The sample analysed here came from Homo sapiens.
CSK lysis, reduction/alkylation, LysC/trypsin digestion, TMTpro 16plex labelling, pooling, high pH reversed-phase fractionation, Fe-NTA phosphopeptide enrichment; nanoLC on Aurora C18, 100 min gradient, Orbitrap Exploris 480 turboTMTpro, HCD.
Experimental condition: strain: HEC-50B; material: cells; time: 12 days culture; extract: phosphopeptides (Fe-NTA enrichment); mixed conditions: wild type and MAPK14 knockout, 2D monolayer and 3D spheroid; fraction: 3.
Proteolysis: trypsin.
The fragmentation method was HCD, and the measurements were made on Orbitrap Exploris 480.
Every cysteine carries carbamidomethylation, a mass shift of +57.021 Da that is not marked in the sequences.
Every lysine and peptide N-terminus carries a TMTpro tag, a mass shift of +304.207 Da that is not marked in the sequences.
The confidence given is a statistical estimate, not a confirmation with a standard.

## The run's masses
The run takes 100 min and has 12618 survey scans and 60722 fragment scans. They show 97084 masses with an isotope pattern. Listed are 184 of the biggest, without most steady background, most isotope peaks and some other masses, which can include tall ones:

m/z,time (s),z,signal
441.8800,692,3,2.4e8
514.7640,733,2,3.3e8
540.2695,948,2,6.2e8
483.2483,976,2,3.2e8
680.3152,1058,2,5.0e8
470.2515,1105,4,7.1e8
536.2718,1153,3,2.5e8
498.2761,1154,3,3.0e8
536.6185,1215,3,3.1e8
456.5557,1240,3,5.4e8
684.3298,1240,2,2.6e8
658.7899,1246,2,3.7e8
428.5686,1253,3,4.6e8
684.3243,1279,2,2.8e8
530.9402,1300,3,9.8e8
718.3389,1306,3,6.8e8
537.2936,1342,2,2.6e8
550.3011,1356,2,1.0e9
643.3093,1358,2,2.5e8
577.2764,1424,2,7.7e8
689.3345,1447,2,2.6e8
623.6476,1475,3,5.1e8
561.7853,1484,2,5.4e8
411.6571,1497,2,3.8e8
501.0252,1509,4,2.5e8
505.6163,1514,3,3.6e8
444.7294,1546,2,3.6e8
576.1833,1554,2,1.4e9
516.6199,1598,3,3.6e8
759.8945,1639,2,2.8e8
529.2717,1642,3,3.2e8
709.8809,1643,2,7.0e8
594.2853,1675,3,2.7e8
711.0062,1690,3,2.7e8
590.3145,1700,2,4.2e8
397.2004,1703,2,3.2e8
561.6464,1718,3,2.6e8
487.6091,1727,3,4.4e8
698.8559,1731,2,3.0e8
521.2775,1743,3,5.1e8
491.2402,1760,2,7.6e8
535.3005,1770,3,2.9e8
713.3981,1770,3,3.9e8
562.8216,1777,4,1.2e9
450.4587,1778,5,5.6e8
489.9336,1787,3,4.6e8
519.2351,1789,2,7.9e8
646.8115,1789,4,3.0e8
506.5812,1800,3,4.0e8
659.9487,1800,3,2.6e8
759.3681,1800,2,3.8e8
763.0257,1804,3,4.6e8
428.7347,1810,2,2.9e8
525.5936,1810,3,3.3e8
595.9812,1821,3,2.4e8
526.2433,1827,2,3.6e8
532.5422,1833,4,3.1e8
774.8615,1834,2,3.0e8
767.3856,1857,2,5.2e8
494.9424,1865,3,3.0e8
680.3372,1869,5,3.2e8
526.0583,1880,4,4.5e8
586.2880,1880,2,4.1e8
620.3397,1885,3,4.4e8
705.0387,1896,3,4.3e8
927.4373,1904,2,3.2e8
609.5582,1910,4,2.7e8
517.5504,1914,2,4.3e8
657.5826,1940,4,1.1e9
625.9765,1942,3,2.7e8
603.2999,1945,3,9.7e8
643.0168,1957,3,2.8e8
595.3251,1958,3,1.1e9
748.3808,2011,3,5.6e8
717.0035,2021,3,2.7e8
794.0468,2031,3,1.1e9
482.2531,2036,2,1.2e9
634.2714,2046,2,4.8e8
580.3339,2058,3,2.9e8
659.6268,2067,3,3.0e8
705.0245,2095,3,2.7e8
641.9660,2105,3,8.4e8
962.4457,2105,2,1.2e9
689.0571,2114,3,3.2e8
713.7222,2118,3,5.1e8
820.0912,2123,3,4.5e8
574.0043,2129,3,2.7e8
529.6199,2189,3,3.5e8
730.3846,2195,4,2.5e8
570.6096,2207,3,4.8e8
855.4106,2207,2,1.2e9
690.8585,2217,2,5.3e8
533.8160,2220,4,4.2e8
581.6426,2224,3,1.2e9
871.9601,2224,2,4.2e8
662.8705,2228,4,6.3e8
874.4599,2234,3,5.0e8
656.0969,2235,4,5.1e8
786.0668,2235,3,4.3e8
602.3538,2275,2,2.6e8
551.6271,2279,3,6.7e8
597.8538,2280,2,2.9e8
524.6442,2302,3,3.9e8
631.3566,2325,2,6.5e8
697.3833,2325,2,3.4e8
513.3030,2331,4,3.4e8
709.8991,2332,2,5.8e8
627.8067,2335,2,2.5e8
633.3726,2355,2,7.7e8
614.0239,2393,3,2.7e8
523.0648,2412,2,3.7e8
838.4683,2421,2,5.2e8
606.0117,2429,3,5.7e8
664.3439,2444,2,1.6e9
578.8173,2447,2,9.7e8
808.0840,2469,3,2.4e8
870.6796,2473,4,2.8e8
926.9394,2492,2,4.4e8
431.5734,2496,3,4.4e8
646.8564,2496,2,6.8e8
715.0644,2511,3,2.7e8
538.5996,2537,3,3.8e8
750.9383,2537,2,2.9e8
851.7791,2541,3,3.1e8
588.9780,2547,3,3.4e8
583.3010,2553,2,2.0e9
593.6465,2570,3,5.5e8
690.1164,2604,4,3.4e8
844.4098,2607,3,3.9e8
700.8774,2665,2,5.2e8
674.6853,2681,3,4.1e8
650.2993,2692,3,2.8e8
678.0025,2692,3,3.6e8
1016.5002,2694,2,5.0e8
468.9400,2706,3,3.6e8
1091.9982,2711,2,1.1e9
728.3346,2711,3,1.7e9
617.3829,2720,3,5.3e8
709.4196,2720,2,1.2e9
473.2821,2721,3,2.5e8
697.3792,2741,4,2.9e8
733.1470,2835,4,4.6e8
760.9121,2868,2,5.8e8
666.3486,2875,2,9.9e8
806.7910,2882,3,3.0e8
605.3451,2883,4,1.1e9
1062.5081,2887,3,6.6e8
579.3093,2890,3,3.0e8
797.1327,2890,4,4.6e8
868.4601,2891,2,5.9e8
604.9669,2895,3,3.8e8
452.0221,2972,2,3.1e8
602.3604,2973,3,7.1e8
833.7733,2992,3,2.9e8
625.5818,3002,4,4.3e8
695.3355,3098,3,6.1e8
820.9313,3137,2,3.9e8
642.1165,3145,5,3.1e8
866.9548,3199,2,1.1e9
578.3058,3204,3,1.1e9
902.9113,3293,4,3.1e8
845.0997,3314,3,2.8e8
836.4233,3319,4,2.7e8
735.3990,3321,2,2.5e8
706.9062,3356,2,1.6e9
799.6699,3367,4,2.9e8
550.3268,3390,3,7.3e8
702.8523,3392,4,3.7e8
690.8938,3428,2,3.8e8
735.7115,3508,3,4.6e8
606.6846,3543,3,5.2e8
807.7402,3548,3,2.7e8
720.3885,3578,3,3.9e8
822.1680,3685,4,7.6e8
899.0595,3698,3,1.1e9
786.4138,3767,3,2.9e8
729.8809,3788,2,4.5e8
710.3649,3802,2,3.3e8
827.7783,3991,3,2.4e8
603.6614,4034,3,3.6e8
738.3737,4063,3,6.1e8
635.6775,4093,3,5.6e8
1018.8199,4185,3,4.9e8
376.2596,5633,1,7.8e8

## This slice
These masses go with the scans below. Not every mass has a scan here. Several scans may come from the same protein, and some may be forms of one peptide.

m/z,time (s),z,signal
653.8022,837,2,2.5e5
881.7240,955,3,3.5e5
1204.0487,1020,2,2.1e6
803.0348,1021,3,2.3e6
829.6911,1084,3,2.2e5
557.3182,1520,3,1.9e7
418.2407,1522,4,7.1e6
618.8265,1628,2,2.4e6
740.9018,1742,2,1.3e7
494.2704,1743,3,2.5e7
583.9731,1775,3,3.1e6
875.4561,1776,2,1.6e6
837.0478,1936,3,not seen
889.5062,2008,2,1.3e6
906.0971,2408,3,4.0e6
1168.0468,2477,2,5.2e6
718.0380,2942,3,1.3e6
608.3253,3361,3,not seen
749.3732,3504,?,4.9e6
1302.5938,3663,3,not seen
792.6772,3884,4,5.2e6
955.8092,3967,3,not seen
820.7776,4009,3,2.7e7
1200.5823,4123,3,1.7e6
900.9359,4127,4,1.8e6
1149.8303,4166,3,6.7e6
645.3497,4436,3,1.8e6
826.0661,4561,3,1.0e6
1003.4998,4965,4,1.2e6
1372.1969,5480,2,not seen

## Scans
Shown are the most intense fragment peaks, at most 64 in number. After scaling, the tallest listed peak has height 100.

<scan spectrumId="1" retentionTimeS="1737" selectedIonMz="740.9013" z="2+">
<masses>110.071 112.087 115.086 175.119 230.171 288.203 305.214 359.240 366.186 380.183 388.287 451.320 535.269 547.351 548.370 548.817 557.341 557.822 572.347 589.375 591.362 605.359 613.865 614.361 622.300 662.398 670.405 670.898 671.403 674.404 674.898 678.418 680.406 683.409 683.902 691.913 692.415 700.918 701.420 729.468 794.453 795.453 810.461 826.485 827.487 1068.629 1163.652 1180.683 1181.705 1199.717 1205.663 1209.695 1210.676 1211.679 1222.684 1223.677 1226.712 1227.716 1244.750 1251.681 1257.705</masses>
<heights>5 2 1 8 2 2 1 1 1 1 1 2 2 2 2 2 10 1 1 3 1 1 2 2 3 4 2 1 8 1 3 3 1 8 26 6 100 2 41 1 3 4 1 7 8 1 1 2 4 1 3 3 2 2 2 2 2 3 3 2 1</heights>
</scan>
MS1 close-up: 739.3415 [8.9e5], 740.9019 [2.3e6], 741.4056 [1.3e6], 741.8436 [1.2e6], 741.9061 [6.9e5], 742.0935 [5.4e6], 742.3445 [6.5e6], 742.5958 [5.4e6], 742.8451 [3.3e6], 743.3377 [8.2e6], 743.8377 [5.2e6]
Assignment: QRPAS(+79.97)PTAIR
Match probability: 85%
Close rivals: n/a
From: Plakophilin-4 (PKP4, Q99569)
Interpreted peaks: 175.119 (y1 +R), 288.203 (y2 +I), 359.240 (y3 +A), 557.341 (y5 +PT), 589.375 (b2 +QR), 794.453 (y8-H3PO4), 572.347 (b2-NH3), 826.485 (b5-H3PO4), 691.913 (prec-H3PO4++), 112.087 (R-NH3 immonium), 305.214 (whole tag)

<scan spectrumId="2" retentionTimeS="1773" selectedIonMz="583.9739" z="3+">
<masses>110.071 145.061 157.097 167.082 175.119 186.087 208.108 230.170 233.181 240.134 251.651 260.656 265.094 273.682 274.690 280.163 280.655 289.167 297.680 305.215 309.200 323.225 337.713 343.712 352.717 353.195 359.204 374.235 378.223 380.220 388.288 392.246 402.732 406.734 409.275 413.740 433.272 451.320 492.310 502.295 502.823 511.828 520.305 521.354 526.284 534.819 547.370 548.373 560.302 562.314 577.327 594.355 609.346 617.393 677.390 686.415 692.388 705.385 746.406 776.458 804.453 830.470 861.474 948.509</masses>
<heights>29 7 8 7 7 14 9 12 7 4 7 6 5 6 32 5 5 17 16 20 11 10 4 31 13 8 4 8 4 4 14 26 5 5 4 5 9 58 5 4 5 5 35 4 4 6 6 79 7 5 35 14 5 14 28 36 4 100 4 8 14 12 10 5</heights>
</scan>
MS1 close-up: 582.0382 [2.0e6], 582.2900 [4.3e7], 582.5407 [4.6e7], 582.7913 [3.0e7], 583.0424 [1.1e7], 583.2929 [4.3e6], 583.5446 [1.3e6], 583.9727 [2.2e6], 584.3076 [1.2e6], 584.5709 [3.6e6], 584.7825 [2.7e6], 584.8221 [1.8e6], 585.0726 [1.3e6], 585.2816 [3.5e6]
Assignment: SQGQVGSSS(+79.97)PK
Match probability: 98%
Close rivals: n/a
From: Plakophilin-4 (PKP4, Q99569)
Interpreted peaks: 451.320 (y1 +K), 548.373 (y2 +P), 274.690 (y2++), 392.246 (b1 +S), 520.305 (b2 +Q), 577.327 (b3 +G), 705.385 (b4 +Q), 804.453 (b5 +V), 861.474 (b6 +G), 948.509 (b7 +S), 617.393 (y3-H3PO4), 309.200 (y3-H3PO4++), 352.717 (y4-H3PO4++), 502.295 (b2-H2O), 560.302 (b3-NH3), 492.310 (a2), 677.390 (a4), 776.458 (a5), 145.061 (internal GS), 157.097 (internal VG), 186.087 (internal QG), 305.215 (whole tag)

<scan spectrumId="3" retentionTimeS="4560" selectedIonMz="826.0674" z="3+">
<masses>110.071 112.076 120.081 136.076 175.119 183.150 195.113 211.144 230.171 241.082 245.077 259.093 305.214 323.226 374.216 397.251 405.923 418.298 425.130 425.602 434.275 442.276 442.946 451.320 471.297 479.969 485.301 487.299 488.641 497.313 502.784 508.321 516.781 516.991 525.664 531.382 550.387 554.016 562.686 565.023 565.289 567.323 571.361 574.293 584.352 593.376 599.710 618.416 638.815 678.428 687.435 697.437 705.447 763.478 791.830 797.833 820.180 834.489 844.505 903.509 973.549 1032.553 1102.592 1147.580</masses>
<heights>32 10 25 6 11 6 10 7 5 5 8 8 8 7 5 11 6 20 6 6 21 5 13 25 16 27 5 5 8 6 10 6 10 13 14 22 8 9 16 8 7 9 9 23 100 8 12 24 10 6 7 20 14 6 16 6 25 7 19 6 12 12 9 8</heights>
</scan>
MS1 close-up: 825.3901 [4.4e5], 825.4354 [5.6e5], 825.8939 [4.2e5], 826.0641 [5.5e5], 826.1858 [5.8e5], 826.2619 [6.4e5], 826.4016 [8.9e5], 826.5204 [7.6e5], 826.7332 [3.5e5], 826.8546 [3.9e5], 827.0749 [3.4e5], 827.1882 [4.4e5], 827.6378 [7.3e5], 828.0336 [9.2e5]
Assignment: LLSSES(+79.97)EDEEEFIPLAQR
Match probability: 99%
Close rivals: n/a
From: Structure-specific endonuclease subunit EME1 (EME1, Q96AY2)
Interpreted peaks: 175.119 (y1 +R), 374.216 (y3 +AQ), 487.299 (y4 +L), 584.352 (y5 +P), 697.437 (y6 +I), 844.505 (y7 +F), 973.549 (y8 +E), 1102.592 (y9 +E), 418.298 (b1 +L), 531.382 (b2 +L), 618.416 (b3 +S), 705.447 (b4 +S), 834.489 (b5 +E), 567.323 (y5-NH3), 687.435 (b4-H2O), 903.509 (b6-H3PO4), 1032.553 (b7-H3PO4), 1147.580 (b8-H3PO4), 183.150 (internal IP-CO), 211.144 (internal IP), 241.082 (internal EE-H2O), 245.077 (internal ED), 259.093 (internal EE), 471.297 (internal FIPL), 120.081 (F immonium), 305.214 (whole tag)

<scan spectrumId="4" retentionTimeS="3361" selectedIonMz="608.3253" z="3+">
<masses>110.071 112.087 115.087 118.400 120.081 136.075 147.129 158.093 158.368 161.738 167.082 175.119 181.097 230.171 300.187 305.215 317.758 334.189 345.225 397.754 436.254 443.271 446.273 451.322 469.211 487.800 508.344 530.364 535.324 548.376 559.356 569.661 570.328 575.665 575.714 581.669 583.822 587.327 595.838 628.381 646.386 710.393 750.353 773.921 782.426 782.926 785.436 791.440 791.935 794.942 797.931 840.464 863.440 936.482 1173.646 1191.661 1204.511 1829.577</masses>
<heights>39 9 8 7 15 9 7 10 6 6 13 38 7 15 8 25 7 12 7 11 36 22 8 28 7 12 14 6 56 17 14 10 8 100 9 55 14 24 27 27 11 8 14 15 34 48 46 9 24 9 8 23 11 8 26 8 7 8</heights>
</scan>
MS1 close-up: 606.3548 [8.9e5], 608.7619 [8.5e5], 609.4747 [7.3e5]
Assignment: MVPPRPDS(+79.97)LTGLR
Match probability: 98%
Close rivals: n/a
From: Plakophilin-4 (PKP4, Q99569)
Interpreted peaks: 175.119 (y1 +R), 345.225 (y3 +GL), 446.273 (y4 +T), 559.356 (y5 +L), 436.254 (b1 +M), 535.324 (b2 +V), 443.271 (b5++ +PPR), 158.093 (y1-NH3), 628.381 (y6-H3PO4), 840.464 (y8-H3PO4), 595.838 (y11-H3PO4++), 583.822 (b8-H3PO4++), 575.665 (prec-H3PO4+++), 112.087 (R-NH3 immonium), 305.215 (whole tag)

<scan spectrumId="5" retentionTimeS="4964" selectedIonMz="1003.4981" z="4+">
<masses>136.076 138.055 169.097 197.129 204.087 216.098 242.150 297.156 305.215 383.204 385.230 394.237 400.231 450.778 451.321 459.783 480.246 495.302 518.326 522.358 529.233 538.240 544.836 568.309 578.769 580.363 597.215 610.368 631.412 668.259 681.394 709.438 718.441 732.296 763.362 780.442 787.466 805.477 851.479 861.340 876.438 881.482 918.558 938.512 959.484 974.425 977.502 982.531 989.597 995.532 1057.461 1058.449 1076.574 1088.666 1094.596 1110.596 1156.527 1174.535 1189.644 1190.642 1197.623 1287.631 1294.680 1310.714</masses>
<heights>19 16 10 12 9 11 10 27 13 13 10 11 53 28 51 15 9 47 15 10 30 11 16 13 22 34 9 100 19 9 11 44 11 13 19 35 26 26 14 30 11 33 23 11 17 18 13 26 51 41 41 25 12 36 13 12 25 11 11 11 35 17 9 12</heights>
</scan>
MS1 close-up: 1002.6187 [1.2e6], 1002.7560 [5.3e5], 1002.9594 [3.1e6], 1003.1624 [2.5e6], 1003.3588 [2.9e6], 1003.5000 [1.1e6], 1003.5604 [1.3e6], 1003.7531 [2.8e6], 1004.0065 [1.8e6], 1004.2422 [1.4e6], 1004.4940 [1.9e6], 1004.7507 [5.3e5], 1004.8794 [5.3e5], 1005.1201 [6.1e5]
Assignment: S(+79.97)MEELTVIQCTSQELPAQTGLLSQTGDVPLPAGR
Match probability: 90%
Close rivals: n/a
From: Uncharacterized protein FLJ45252 (Q6ZSR9)
Interpreted peaks: 400.231 (y4), 610.368 (y6 +PL), 709.438 (y7 +V), 881.482 (y9 +GD), 982.531 (y10 +T), 1110.596 (y11 +Q), 1197.623 (y12 +S), 1310.714 (y13 +L), 732.296 (b3 +S(+79.97)ME), 861.340 (b4 +E), 974.425 (b5 +L), 1174.535 (b7 +TV), 1287.631 (b8 +I), 383.204 (y4-NH3), 763.362 (b4-H3PO4), 876.438 (b5-H3PO4), 977.502 (b6-H3PO4), 1057.461 (b6-H2O), 1076.574 (b7-H3PO4), 1156.527 (b7-H2O), 1189.644 (b8-H3PO4), 297.156 (internal PAQ), 568.309 (internal PAQTGL), 305.215 (whole tag), 1190.642 (b8-H3PO4 M+1)

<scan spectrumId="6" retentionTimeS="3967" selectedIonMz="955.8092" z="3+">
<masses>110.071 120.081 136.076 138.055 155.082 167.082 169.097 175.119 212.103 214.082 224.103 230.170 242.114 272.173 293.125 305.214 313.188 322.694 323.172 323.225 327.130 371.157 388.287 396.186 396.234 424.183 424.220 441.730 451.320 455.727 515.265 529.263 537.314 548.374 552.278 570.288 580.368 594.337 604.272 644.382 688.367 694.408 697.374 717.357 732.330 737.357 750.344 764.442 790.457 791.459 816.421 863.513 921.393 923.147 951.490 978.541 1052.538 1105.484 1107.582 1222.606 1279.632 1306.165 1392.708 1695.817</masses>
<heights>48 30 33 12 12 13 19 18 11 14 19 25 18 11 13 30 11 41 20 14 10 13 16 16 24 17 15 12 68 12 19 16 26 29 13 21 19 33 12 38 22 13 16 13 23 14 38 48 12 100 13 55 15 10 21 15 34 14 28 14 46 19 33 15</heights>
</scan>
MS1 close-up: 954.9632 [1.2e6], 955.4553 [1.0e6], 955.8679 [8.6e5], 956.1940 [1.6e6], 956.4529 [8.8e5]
Assignment: RNS(+79.97)PAFLSTDLGDEDVGLGPPAPR
Match probability: 99%
Close rivals: n/a
From: SH3 and multiple ankyrin repeat domains protein 2 (SHANK2, Q9UPX8)
Interpreted peaks: 175.119 (y1 +R), 272.173 (y2 +P), 537.314 (y5 +PPA), 594.337 (y6 +G), 764.442 (y8 +GL), 863.513 (y9 +V), 978.541 (y10 +D), 1107.582 (y11 +E), 1222.606 (y12 +D), 1279.632 (y13 +G), 1392.708 (y14 +L), 1695.817 (y17 +STD), 455.727 (b5++), 529.263 (b6++ +F), 737.357 (b10++), 644.382 (b3-H3PO4), 322.694 (b3-H3PO4++), 688.367 (b10-H3PO4++), 923.147 (prec-H3PO4+++), 323.172 (internal GPPA), 120.081 (F immonium), 305.214 (whole tag)

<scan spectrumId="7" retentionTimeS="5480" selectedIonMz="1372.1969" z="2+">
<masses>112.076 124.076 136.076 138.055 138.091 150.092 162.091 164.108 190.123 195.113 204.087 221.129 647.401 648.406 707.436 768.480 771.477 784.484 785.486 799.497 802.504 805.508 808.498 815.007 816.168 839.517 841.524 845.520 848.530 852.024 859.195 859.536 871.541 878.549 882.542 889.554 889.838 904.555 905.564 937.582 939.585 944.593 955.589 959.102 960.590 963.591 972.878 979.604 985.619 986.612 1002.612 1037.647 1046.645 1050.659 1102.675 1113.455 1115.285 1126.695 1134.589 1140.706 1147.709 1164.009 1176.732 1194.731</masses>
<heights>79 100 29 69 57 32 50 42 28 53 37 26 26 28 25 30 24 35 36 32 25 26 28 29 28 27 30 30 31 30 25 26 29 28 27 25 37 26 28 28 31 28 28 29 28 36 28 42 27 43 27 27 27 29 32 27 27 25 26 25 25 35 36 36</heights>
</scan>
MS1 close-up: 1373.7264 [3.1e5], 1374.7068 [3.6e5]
Assignment: none found

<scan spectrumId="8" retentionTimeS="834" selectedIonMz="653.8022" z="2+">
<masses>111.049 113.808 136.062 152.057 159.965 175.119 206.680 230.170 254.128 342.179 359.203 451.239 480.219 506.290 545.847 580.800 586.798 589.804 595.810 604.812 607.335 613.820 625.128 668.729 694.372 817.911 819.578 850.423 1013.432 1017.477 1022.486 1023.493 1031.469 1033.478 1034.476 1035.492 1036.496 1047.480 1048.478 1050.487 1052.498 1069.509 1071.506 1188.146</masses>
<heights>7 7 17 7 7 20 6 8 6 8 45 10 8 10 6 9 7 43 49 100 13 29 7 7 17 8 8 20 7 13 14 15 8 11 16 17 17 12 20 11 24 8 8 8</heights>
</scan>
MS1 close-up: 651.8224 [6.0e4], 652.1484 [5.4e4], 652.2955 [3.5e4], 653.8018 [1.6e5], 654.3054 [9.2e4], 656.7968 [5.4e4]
Assignment: GGSTSSS(+79.97)PSR
Match probability: 90%
Close rivals: GGSTSS(+79.97)SPSR (5%)
From: Delta(14)-sterol reductase LBR (LBR, Q14739)
Interpreted peaks under the best match: 175.119 (y1 +R), 359.203 (y3 +PS), 506.290 (b3 +GGS), 607.335 (b4 +T), 694.372 (b5 +S), 342.179 (y3-NH3), 850.423 (b7-H3PO4), 604.812 (prec-H3PO4++)

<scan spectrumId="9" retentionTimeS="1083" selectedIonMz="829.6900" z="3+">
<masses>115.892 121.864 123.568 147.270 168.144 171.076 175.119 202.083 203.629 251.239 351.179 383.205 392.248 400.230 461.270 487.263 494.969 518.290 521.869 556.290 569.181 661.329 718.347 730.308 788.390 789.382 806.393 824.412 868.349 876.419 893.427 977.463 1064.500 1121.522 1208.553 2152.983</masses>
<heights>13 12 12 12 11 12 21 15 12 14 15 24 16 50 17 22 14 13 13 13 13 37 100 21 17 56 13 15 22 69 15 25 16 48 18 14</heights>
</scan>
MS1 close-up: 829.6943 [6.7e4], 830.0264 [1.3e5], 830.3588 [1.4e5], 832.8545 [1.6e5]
Assignment: SS(+79.97)GNSSSSGSGSGSTSAGSSSPGAR
Match probability: 80%
Close rivals: S(+79.97)SGNSSSSGSGSGSTSAGSSSPGAR (5%)
From: Aspartyl/asparaginyl beta-hydroxylase (ASPH, Q12797)
Interpreted peaks under the best match: 175.119 (y1 +R), 400.230 (y4 +PGA), 487.263 (y5 +S), 661.329 (y7 +SS), 718.347 (y8 +G), 789.382 (y9 +A), 876.419 (y10 +S), 977.463 (y11 +T), 1064.500 (y12 +S), 1121.522 (y13 +G), 1208.553 (y14 +S), 392.248 (b1 +S), 730.308 (b4 +S(+79.97)GN), 383.205 (y4-NH3), 556.290 (y6-H2O), 461.270 (b2-H3PO4), 518.290 (b3-H3PO4), 806.393 (b6-H3PO4), 893.427 (b7-H3PO4), 202.083 (internal NS)

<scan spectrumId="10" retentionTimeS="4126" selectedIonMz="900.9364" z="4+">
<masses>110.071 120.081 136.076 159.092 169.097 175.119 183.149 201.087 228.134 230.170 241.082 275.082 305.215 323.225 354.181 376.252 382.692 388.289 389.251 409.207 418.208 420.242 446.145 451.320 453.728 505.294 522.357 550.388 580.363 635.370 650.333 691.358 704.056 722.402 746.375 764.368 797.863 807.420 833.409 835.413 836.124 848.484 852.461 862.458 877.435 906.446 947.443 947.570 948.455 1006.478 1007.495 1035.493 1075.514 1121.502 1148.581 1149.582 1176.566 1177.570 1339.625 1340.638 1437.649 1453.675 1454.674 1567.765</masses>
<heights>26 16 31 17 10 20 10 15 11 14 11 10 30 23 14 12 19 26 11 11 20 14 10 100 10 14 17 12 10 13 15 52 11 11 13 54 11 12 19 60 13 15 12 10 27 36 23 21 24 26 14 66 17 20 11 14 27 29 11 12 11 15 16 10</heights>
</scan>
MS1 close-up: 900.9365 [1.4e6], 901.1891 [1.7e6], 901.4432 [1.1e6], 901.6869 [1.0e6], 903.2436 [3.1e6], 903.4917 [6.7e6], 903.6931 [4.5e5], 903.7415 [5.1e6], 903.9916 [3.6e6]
Assignment: DTEGGAAEINCN(+0.98)GVIEVINYTQNSNNETLR
Match probability: 40%
Close rivals: DTEGGAAEINCNGVIEVINYTQNSNNETLR via the M+1 peak (40%); DTEGGAAEIN(+0.98)CNGVIEVINYTQNSNNETLR (5%)
From: SRSF protein kinase 1 (SRPK1, Q96SB4)
Interpreted peaks under the best match: 175.119 (y1 +R), 389.251 (y3 +TL), 746.375 (y6 +NNE), 833.409 (y7 +S), 947.443 (y8 +N), 1075.514 (y9 +Q), 1176.566 (y10 +T), 1339.625 (y11 +Y), 1453.675 (y12 +N), 420.242 (b1 +D), 650.333 (b3 +TE), 764.368 (b5 +GG), 835.413 (b6 +A), 906.446 (b7 +A), 1035.493 (b8 +E), 1148.581 (b9 +I), 807.420 (a6), 1007.495 (a8), 136.076 (Y immonium), 305.215 (whole tag), 1149.582 (b9 M+1), 1177.570 (y10 M+1), 1340.638 (y11 M+1), 1454.674 (y12 M+1)

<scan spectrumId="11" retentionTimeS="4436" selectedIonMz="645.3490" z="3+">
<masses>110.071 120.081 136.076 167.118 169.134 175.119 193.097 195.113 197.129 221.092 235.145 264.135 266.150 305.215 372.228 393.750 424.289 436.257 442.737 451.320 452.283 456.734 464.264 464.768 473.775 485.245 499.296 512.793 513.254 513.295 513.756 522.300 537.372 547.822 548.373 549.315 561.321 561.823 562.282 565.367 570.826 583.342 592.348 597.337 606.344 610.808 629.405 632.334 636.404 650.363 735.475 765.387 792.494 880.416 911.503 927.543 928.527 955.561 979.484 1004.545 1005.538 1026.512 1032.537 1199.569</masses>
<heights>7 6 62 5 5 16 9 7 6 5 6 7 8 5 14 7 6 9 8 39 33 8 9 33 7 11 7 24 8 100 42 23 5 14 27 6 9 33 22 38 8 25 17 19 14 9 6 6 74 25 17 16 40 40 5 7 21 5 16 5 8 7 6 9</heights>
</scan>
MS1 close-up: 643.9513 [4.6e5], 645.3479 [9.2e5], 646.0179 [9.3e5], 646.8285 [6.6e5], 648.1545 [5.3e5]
Assignment: FIAVGYVDDTQFVR
Match probability: 99%
Close rivals: n/a
From: HLA class I histocompatibility antigen, A alpha chain (HLA-A, P04439)
Interpreted peaks: 175.119 (y1 +R), 549.315 (y4 +QFV), 650.363 (y5 +T), 765.387 (y6 +D), 880.416 (y7 +D), 979.484 (y8 +V), 1199.569 (y10 +GY), 452.283 (b1 +F), 565.367 (b2 +I), 636.404 (b3 +A), 735.475 (b4 +V), 792.494 (b5 +G), 955.561 (b6 +Y), 424.289 (a1), 537.372 (a2), 120.081 (F immonium), 136.076 (Y immonium), 305.215 (whole tag)

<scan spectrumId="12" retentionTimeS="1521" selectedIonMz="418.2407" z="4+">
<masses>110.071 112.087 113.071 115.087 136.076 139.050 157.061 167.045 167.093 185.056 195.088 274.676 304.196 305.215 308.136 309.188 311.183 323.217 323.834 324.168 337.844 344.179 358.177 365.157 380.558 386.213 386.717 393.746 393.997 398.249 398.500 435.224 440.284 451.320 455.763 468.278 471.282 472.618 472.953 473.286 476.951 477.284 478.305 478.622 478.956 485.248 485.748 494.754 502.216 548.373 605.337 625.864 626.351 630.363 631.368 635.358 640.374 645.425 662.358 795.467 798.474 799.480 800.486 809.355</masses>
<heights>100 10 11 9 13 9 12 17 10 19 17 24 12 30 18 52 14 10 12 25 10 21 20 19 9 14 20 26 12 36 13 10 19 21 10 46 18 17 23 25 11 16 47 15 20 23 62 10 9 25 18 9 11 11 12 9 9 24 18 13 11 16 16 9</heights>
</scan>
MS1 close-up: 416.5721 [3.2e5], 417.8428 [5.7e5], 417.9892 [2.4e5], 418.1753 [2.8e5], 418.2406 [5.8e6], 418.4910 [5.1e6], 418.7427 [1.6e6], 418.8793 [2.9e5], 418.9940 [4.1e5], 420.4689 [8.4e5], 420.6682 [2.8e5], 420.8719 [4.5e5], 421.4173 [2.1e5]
Assignment: SRS(+79.97)PGRPPK
Match probability: 95%
Close rivals: n/a
From: Delta(14)-sterol reductase LBR (LBR, Q14739)
Interpreted peaks: 451.320 (y1 +K), 548.373 (y2 +P), 645.425 (y3 +P), 323.217 (y3++), 478.305 (y6++ +PGR), 274.676 (b2++ +SR), 358.177 (b3++ +S(+79.97)), 309.188 (b3-H3PO4++), 393.746 (prec-H3PO4++++), 311.183 (internal PGR), 112.087 (R-NH3 immonium), 305.215 (whole tag), 393.997 (prec-H3PO4++++ M+1)

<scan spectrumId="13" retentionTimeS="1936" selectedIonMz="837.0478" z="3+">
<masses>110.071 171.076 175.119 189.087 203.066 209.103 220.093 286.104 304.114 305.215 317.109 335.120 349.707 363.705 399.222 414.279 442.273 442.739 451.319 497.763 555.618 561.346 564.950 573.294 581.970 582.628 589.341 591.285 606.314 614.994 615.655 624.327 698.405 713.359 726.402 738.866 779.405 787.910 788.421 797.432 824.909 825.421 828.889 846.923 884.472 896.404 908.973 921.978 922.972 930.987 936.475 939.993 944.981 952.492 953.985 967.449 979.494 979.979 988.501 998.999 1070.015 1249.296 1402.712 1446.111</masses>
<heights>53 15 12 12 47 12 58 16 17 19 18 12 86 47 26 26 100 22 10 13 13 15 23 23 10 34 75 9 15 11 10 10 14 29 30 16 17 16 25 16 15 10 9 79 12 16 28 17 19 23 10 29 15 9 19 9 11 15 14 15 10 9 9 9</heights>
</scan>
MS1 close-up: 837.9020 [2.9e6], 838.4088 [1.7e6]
Assignment: HFHASQCPRPTS(+79.97)PVSTDSN
Match probability: 90%
Close rivals: HFHASQCPRPT(+79.97)SPVSTDSN (5%)
From: Roundabout homolog 1 (ROBO1, Q9Y6N7)
Interpreted peaks under the best match: 220.093 (y2 +SN), 335.120 (y3 +D), 442.273 (b1 +H), 589.341 (b2 +F), 726.402 (b3 +H), 363.705 (b3++), 797.432 (b4 +A), 399.222 (b4++), 884.472 (b5 +S), 442.739 (b5++), 713.359 (b9++), 203.066 (y2-NH3), 317.109 (y3-H2O), 497.763 (b6-H2O++), 846.923 (b12-H3PO4++), 944.981 (b14-H3PO4++), 988.501 (b15-H3PO4++), 414.279 (a1), 561.346 (a2), 698.405 (a3), 171.076 (internal ST-H2O), 189.087 (internal ST), 209.103 (internal HA), 286.104 (internal STD-H2O), 304.114 (internal STD), 110.071 (H immonium), 305.215 (whole tag)

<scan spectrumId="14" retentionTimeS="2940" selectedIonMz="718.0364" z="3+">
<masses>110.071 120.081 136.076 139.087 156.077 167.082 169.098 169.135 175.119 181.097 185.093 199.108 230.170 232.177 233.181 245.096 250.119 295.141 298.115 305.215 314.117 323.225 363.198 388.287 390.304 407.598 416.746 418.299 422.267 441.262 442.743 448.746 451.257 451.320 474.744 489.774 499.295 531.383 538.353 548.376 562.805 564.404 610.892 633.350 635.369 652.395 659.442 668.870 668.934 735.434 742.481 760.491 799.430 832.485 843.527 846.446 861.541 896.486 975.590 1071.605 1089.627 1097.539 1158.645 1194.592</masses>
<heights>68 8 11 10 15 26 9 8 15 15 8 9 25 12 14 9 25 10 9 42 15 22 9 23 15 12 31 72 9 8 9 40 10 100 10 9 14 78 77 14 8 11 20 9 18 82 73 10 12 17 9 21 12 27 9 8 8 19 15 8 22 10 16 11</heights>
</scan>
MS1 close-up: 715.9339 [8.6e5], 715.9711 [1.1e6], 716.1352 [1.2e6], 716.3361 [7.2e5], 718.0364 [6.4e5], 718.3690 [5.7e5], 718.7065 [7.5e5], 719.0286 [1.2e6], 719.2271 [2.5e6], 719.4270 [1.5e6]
Assignment: LLQTTNNS(+79.97)PM(+15.99)NSK
Match probability: 95%
Close rivals: n/a
From: GTP-binding protein 1 (GTPBP1, O00178)
Interpreted peaks: 451.320 (y1 +K), 538.353 (y2 +S), 652.395 (y3 +N), 799.430 (y4 +M(+15.99)), 896.486 (y5 +P), 448.746 (y5++), 418.299 (b1 +L), 531.383 (b2 +L), 659.442 (b3 +Q), 760.491 (b4 +T), 861.541 (b5 +T), 975.590 (b6 +N), 1089.627 (b7 +N), 635.369 (y3-NH3), 735.434 (y4-CH4SO), 832.485 (y5-CH4SO), 416.746 (y5-CH4SO++), 742.481 (b4-H2O), 843.527 (b5-H2O), 1071.605 (b7-H2O), 1158.645 (b8-H3PO4), 390.304 (a1), 245.096 (internal PM(+15.99)), 305.215 (whole tag)

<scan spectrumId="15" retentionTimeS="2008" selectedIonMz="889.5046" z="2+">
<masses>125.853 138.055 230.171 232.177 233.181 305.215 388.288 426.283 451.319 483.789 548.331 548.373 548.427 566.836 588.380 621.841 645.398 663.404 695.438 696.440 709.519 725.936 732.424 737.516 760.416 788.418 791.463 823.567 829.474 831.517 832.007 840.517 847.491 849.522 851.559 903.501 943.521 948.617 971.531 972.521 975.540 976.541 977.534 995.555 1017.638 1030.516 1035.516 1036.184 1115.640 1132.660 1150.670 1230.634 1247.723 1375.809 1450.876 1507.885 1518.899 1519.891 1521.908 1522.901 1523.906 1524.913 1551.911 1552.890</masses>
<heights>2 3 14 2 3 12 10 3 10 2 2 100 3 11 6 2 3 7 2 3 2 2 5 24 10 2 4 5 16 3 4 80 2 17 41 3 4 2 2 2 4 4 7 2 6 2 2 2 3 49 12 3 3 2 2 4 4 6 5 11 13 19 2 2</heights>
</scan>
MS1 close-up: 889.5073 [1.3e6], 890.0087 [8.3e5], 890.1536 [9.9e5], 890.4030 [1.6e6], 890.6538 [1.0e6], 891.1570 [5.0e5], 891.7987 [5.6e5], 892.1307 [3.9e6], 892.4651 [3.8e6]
Assignment: KNPS(+79.97)DPK
Match probability: 99%
Close rivals: n/a
From: Delta(14)-sterol reductase LBR (LBR, Q14739)
Interpreted peaks: 451.319 (y1 +K), 548.373 (y2 +P), 663.404 (y3 +D), 737.516 (b1 +K), 851.559 (b2 +N), 948.617 (b3 +P), 1230.634 (b5 +S(+79.97)D), 645.398 (y3-H2O), 732.424 (y4-H3PO4), 829.474 (y5-H3PO4), 943.521 (y6-H3PO4), 1017.638 (b4-H3PO4), 1132.660 (b5-H3PO4), 566.836 (b5-H3PO4++), 709.519 (a1), 823.567 (a2), 840.517 (prec-H3PO4++), 305.215 (whole tag)

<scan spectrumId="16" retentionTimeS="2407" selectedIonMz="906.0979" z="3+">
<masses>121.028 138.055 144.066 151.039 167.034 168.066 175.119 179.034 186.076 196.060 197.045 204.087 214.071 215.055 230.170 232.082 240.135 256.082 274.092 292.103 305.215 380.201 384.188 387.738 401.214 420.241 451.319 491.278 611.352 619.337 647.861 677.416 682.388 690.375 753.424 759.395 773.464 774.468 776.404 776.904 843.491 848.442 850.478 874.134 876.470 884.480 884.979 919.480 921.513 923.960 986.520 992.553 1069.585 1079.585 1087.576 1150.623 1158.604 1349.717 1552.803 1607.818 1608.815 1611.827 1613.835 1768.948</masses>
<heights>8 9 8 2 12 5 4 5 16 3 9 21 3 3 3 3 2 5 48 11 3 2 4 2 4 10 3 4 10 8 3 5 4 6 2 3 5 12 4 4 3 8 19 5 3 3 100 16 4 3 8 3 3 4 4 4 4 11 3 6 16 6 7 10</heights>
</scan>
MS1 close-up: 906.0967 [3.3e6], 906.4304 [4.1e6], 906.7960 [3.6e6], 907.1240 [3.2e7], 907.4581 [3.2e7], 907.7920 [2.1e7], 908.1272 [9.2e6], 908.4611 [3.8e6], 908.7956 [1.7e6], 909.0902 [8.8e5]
Assignment: DAQAS(+947.32)AAPAAPLPER
Match probability: 90%
Close rivals: n/a
From: Equilibrative nucleoside transporter 1 (SLC29A1, Q99808)
Interpreted peaks: 175.119 (y1 +R), 401.214 (y3 +PE), 611.352 (y5 +PL), 682.388 (y6 +A), 753.424 (y7 +A), 850.478 (y8 +P), 921.513 (y9 +A), 992.553 (y10 +A), 1079.585 (y11 +S), 1150.623 (y12 +A), 1349.717 (y14 +AQ), 420.241 (b1 +D), 491.278 (b2 +A), 619.337 (b3 +Q), 690.375 (b4 +A), 848.442 (b6 +SA), 919.480 (b7 +A), 1087.576 (b9 +PA), 1158.604 (b10 +A), 384.188 (y3-NH3), 759.395 (b5-H2O), 138.055 (HexNAc fragment oxonium), 144.066 (HexNAc fragment oxonium), 168.066 (HexNAc-2H2O oxonium), 186.076 (HexNAc-H2O oxonium), 204.087 (HexNAc oxonium), 274.092 (NeuAc-H2O oxonium), 292.103 (NeuAc oxonium), 884.979 (Y0++), 986.520 (Y1++), 1768.948 (Y0), 240.135 (internal AAP), 305.215 (whole tag)

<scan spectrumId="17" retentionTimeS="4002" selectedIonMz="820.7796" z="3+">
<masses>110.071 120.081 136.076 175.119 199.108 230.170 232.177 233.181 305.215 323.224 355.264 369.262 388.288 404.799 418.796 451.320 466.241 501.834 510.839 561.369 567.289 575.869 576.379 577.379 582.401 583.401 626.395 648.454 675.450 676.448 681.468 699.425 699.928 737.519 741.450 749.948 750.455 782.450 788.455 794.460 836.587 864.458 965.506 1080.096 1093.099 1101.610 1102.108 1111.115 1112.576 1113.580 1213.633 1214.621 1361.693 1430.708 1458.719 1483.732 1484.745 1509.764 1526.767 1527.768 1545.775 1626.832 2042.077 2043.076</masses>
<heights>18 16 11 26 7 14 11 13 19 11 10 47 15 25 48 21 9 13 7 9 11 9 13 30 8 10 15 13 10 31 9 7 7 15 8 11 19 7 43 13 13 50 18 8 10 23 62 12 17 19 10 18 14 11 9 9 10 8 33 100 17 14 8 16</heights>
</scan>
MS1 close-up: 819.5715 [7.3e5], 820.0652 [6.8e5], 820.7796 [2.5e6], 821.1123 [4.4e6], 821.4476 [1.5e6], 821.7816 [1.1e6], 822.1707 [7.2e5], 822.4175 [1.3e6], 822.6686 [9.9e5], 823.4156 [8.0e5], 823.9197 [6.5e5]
Assignment: KVPS(+79.97)FTFTPTVTYQR
Match probability: 90%
Close rivals: KVPSFT(+79.97)FTPTVTYQR (10%)
From: Roundabout homolog 1 (ROBO1, Q9Y6N7)
Interpreted peaks under the best match: 175.119 (y1 +R), 466.241 (y3 +YQ), 567.289 (y4 +T), 864.458 (y7 +PTV), 965.506 (y8 +T), 1112.576 (y9 +F), 1213.633 (y10 +T), 737.519 (b1 +K), 369.262 (b1++), 836.587 (b2 +V), 418.796 (b2++), 1526.767 (y13-H3PO4), 501.834 (b4-H3PO4++), 699.425 (b7-H3PO4++), 749.948 (b8-H3PO4++), 120.081 (F immonium), 136.076 (Y immonium), 305.215 (whole tag), 699.928 (b7-H3PO4++ M+1), 750.455 (b8-H3PO4++ M+1), 1113.580 (y9 M+1)

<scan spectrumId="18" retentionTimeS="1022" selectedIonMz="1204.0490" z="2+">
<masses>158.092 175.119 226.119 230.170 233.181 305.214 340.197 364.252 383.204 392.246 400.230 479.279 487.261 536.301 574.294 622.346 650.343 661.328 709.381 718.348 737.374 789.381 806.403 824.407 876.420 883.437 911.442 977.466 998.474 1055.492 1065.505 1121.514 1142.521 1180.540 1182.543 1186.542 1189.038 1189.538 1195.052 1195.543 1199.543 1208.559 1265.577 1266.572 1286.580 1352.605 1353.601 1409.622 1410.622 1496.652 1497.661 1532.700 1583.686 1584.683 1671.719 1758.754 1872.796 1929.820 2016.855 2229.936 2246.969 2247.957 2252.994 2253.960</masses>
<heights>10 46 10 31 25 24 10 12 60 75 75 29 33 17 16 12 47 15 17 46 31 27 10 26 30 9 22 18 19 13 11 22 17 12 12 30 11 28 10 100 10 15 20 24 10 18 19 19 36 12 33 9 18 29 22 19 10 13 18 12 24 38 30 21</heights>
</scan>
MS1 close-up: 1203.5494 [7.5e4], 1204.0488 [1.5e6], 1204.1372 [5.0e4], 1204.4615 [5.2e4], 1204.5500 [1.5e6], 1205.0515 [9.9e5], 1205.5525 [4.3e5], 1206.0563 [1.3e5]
Assignment: SSGNSSSSGSGSGSTSAGSSSPGAR
Match probability: 99%
Close rivals: n/a
From: Aspartyl/asparaginyl beta-hydroxylase (ASPH, Q12797)
Interpreted peaks: 175.119 (y1 +R), 400.230 (y4 +PGA), 487.261 (y5 +S), 574.294 (y6 +S), 661.328 (y7 +S), 718.348 (y8 +G), 789.381 (y9 +A), 876.420 (y10 +S), 977.466 (y11 +T), 1121.514 (y13 +GS), 1208.559 (y14 +S), 1265.577 (y15 +G), 1352.605 (y16 +S), 1409.622 (y17 +G), 1496.652 (y18 +S), 1583.686 (y19 +S), 392.246 (b1 +S), 479.279 (b2 +S), 536.301 (b3 +G), 650.343 (b4 +N), 737.374 (b5 +S), 824.407 (b6 +S), 911.442 (b7 +S), 998.474 (b8 +S), 1055.492 (b9 +G), 1142.521 (b10 +S), 1199.543 (b11 +G), 1286.580 (b12 +S), 158.092 (y1-NH3), 383.204 (y4-NH3), 806.403 (b6-H2O), 364.252 (a1), 622.346 (a4), 709.381 (a5), 1195.052 (prec-H2O++), 1195.543 (prec-NH3++), 226.119 (internal PGA), 305.214 (whole tag), 1266.572 (y15 M+1), 1353.601 (y16 M+1), 1584.683 (y19 M+1)

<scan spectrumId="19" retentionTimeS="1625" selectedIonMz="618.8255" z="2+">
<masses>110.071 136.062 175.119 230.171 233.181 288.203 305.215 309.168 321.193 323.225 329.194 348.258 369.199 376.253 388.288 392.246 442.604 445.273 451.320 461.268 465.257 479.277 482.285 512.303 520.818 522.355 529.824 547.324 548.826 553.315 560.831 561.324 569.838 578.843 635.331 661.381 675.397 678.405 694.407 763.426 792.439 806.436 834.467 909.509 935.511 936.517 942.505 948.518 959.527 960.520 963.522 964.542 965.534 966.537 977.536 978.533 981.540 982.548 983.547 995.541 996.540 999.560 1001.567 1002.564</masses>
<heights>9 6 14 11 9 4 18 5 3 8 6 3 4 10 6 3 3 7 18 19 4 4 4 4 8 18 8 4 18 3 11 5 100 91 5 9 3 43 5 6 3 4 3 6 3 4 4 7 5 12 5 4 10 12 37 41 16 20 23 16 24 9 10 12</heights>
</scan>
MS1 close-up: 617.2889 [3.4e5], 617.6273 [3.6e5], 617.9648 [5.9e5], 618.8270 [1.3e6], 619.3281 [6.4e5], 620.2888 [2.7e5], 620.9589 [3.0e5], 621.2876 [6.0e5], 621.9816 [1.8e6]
Assignment: none found

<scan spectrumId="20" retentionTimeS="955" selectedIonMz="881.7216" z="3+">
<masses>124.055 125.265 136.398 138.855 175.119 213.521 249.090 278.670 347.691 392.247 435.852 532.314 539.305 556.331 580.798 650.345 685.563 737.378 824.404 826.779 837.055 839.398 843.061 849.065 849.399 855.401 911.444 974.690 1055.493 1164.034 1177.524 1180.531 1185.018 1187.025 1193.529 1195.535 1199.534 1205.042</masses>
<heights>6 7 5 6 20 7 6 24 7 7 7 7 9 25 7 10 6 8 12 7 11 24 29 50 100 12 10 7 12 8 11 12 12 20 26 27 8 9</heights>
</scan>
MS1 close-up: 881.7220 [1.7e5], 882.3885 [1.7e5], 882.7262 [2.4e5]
Against scan 18, this peptide measures about 236.06 Da heavier. Recurring here: that scan's b1, b4, b5, b6, b7, b9 and y1.
Assignment: SSGNSSSSGSGSGSTSAGSSS(+79.97)PGARR
Match probability: 65%
Close rivals: n/a
From: Aspartyl/asparaginyl beta-hydroxylase (ASPH, Q12797), if the peptide is right
Interpreted peaks: 175.119 (y1 +R), 556.331 (y5), 278.670 (y5++), 392.247 (b1 +S), 650.345 (b4 +SGN), 737.378 (b5 +S), 824.404 (b6 +S), 911.444 (b7 +S), 1055.493 (b9 +SG), 539.305 (y5-NH3), 849.065 (prec-H3PO4+++), 849.399 (prec-H3PO4+++ M+1)

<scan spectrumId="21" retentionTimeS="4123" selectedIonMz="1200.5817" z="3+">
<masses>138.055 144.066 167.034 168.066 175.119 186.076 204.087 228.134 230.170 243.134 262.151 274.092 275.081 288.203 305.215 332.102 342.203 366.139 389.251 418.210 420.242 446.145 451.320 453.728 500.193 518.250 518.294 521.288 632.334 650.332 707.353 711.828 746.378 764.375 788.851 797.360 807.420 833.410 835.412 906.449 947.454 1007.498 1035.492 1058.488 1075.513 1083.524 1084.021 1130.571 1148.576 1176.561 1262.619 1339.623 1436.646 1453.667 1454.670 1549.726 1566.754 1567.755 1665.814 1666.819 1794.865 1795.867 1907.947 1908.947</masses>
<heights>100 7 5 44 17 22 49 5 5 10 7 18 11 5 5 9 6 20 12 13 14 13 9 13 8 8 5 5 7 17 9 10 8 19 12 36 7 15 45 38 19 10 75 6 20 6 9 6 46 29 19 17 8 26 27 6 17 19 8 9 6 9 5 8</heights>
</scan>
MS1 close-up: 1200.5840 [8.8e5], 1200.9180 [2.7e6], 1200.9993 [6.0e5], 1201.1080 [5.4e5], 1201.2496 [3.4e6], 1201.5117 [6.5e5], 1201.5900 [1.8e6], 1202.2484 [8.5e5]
Assignment: DTEGGAAEINCNGVIEVINYTQNSNNETLR
Match probability: 99%
Close rivals: n/a
From: SRSF protein kinase 1 (SRPK1, Q96SB4)
Interpreted peaks: 175.119 (y1 +R), 288.203 (y2 +L), 389.251 (y3 +T), 518.294 (y4 +E), 632.334 (y5 +N), 746.378 (y6 +N), 833.410 (y7 +S), 947.454 (y8 +N), 1075.513 (y9 +Q), 1176.561 (y10 +T), 1339.623 (y11 +Y), 1453.667 (y12 +N), 1566.754 (y13 +I), 1665.814 (y14 +V), 1794.865 (y15 +E), 1907.947 (y16 +I), 420.242 (b1 +D), 521.288 (b2 +T), 650.332 (b3 +E), 707.353 (b4 +G), 764.375 (b5 +G), 835.412 (b6 +A), 906.449 (b7 +A), 1035.492 (b8 +E), 1148.576 (b9 +I), 1262.619 (b10 +N), 1058.488 (y9-NH3), 1436.646 (y12-NH3), 1549.726 (y13-NH3), 1130.571 (b9-H2O), 807.420 (a6), 1007.498 (a8), 228.134 (internal IN), 243.134 (internal EI), 275.081 (internal NC), 332.102 (internal CNG), 342.203 (internal VIE), 446.145 (internal NCNG), 305.215 (whole tag), 1454.670 (y12 M+1), 1567.755 (y13 M+1), 1666.819 (y14 M+1), 1795.867 (y15 M+1), 1908.947 (y16 M+1)

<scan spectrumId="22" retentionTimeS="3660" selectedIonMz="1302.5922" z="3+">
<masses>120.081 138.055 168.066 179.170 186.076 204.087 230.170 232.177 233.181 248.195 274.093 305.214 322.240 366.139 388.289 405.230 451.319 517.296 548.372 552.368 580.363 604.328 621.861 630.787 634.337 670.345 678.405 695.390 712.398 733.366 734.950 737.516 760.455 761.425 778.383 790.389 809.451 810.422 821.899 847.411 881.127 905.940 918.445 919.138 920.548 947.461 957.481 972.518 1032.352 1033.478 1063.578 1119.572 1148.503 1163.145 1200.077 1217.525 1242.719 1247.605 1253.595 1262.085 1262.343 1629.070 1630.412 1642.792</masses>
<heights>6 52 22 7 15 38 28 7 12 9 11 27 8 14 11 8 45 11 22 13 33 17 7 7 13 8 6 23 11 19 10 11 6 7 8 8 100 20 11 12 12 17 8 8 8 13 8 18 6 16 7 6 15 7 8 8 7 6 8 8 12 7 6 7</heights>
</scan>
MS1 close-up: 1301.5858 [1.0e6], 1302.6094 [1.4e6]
Assignment: KCEES(+79.97)DSESPATFSTEEPSFYPCTK
Match probability: 80%
Close rivals: KCEESDS(+79.97)ESPATFSTEEPSFYPCTK (5%)
From: Zinc finger protein 644 (ZNF644, Q9H582)
Interpreted peaks under the best match: 451.319 (y1 +K), 552.368 (y2 +T), 712.398 (y3 +C), 809.451 (y4 +P), 405.230 (y4++), 972.518 (y5 +Y), 737.516 (b1 +K), 670.345 (b6-H3PO4++), 778.383 (b8-H3PO4++), 1642.792 (b9-H3PO4), 821.899 (b9-H3PO4++), 905.940 (b11-H3PO4++), 120.081 (F immonium), 305.214 (whole tag)

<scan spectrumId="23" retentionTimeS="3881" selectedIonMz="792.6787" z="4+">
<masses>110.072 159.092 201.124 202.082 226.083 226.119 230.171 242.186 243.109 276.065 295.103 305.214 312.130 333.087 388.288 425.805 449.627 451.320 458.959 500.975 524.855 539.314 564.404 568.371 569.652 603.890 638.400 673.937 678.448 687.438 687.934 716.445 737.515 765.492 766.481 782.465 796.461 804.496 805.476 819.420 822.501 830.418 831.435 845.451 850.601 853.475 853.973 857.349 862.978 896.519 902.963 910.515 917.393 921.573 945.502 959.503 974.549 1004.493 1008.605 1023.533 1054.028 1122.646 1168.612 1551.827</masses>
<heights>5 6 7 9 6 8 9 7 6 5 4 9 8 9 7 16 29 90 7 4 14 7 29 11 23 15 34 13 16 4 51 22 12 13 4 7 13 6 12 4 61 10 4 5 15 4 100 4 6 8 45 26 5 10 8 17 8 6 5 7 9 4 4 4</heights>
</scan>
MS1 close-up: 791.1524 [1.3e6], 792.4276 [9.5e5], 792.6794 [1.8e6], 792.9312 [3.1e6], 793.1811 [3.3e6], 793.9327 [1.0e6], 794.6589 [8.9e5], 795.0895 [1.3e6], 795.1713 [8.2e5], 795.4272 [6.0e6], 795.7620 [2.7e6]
Assignment: KLPTSAS(+79.97)VGCDIQNSVGSNIK
Match probability: 98%
Close rivals: n/a
From: Zinc finger protein 644 (ZNF644, Q9H582)
Interpreted peaks: 451.320 (y1 +K), 564.404 (y2 +I), 678.448 (y3 +N), 822.501 (y5 +GS), 921.573 (y6 +V), 1008.605 (y7 +S), 1122.646 (y8 +N), 737.515 (b1 +K), 850.601 (b2 +L), 425.805 (b2++), 524.855 (b4++ +PT), 568.371 (b5++ +S), 603.890 (b6++ +A), 845.451 (b10++), 902.963 (b11++ +D), 959.503 (b12++ +I), 1023.533 (b13++ +Q), 804.496 (y5-H2O), 805.476 (y5-NH3), 638.400 (b7-H3PO4++), 687.934 (b8-H3PO4++), 716.445 (b9-H3PO4++), 796.461 (b10-H3PO4++), 853.973 (b11-H3PO4++), 910.515 (b12-H3PO4++), 974.549 (b13-H3PO4++), 202.082 (internal NS), 243.109 (internal QN), 276.065 (internal CD), 333.087 (internal GCD), 305.214 (whole tag)

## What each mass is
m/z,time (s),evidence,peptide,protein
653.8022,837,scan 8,GGSTSSS(+79.97)PSR (site uncertain),LBR
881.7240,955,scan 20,SSGNSSSSGSGSGSTSAGSSS(+79.97)PGARR (uncertain),"ASPH, if the peptide is right"
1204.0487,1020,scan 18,SSGNSSSSGSGSGSTSAGSSSPGAR,ASPH
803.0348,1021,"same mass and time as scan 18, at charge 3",SSGNSSSSGSGSGSTSAGSSSPGAR,ASPH
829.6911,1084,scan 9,SS(+79.97)GNSSSSGSGSGSTSAGSSSPGAR (site uncertain),ASPH
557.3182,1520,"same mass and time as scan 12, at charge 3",SRS(+79.97)PGRPPK,LBR
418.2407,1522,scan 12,SRS(+79.97)PGRPPK,LBR
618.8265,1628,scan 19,unknown,-
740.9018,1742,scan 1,QRPAS(+79.97)PTAIR,PKP4
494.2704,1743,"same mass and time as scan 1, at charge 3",QRPAS(+79.97)PTAIR,PKP4
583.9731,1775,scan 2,SQGQVGSSS(+79.97)PK,PKP4
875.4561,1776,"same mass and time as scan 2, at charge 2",SQGQVGSSS(+79.97)PK,PKP4
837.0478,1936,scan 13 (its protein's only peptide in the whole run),HFHASQCPRPTS(+79.97)PVSTDSN (site uncertain),ROBO1 (rests on one peptide)
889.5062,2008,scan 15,KNPS(+79.97)DPK,LBR
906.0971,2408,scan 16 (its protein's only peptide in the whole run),DAQAS(+947.32)AAPAAPLPER,SLC29A1 (rests on one peptide)
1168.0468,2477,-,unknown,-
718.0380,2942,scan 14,LLQTTNNS(+79.97)PM(+15.99)NSK,GTPBP1
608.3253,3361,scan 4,MVPPRPDS(+79.97)LTGLR,PKP4
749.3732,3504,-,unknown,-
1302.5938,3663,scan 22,KCEES(+79.97)DSESPATFSTEEPSFYPCTK (site uncertain),ZNF644
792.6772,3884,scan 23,KLPTSAS(+79.97)VGCDIQNSVGSNIK,ZNF644
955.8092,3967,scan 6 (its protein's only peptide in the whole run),RNS(+79.97)PAFLSTDLGDEDVGLGPPAPR,SHANK2 (rests on one peptide)
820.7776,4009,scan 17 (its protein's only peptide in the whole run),KVPS(+79.97)FTFTPTVTYQR (site uncertain),ROBO1 (rests on one peptide)
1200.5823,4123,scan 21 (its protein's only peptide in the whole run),DTEGGAAEINCNGVIEVINYTQNSNNETLR,SRPK1 (rests on one peptide)
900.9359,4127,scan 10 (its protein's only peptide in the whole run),DTEGGAAEINCN(+0.98)GVIEVINYTQNSNNETLR (uncertain),SRPK1 (rests on one peptide)
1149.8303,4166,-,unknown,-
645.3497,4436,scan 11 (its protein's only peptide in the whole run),FIAVGYVDDTQFVR,HLA-A (rests on one peptide)
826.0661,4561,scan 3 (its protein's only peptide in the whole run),LLSSES(+79.97)EDEEEFIPLAQR,EME1 (rests on one peptide)
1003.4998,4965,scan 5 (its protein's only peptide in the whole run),S(+79.97)MEELTVIQCTSQELPAQTGLLSQTGDVPLPAGR,Uncharacterized protein FLJ45252 (Q6ZSR9) (rests on one peptide)
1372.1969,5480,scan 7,unknown,-

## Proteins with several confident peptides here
- Scans 1, 2 and 4: 3 peptides of Plakophilin-4 (PKP4, Q99569). These scans cover residues 277-286, 329-339 and 375-387 of its 1192 residues.
- Scans 8, 12 and 15: 3 peptides of Delta(14)-sterol reductase LBR (LBR, Q14739). These scans cover residues 65-74, 84-92 and 513-519 of its 615 residues.
- Scans 13 and 17: 2 peptides of Roundabout homolog 1 (ROBO1, Q9Y6N7). These scans cover residues 937-951 and 1431-1449 of its 1651 residues.
- Scans 22 and 23: 2 peptides of Zinc finger protein 644 (ZNF644, Q9H582). These scans cover residues 193-213 and 390-414 of its 1327 residues.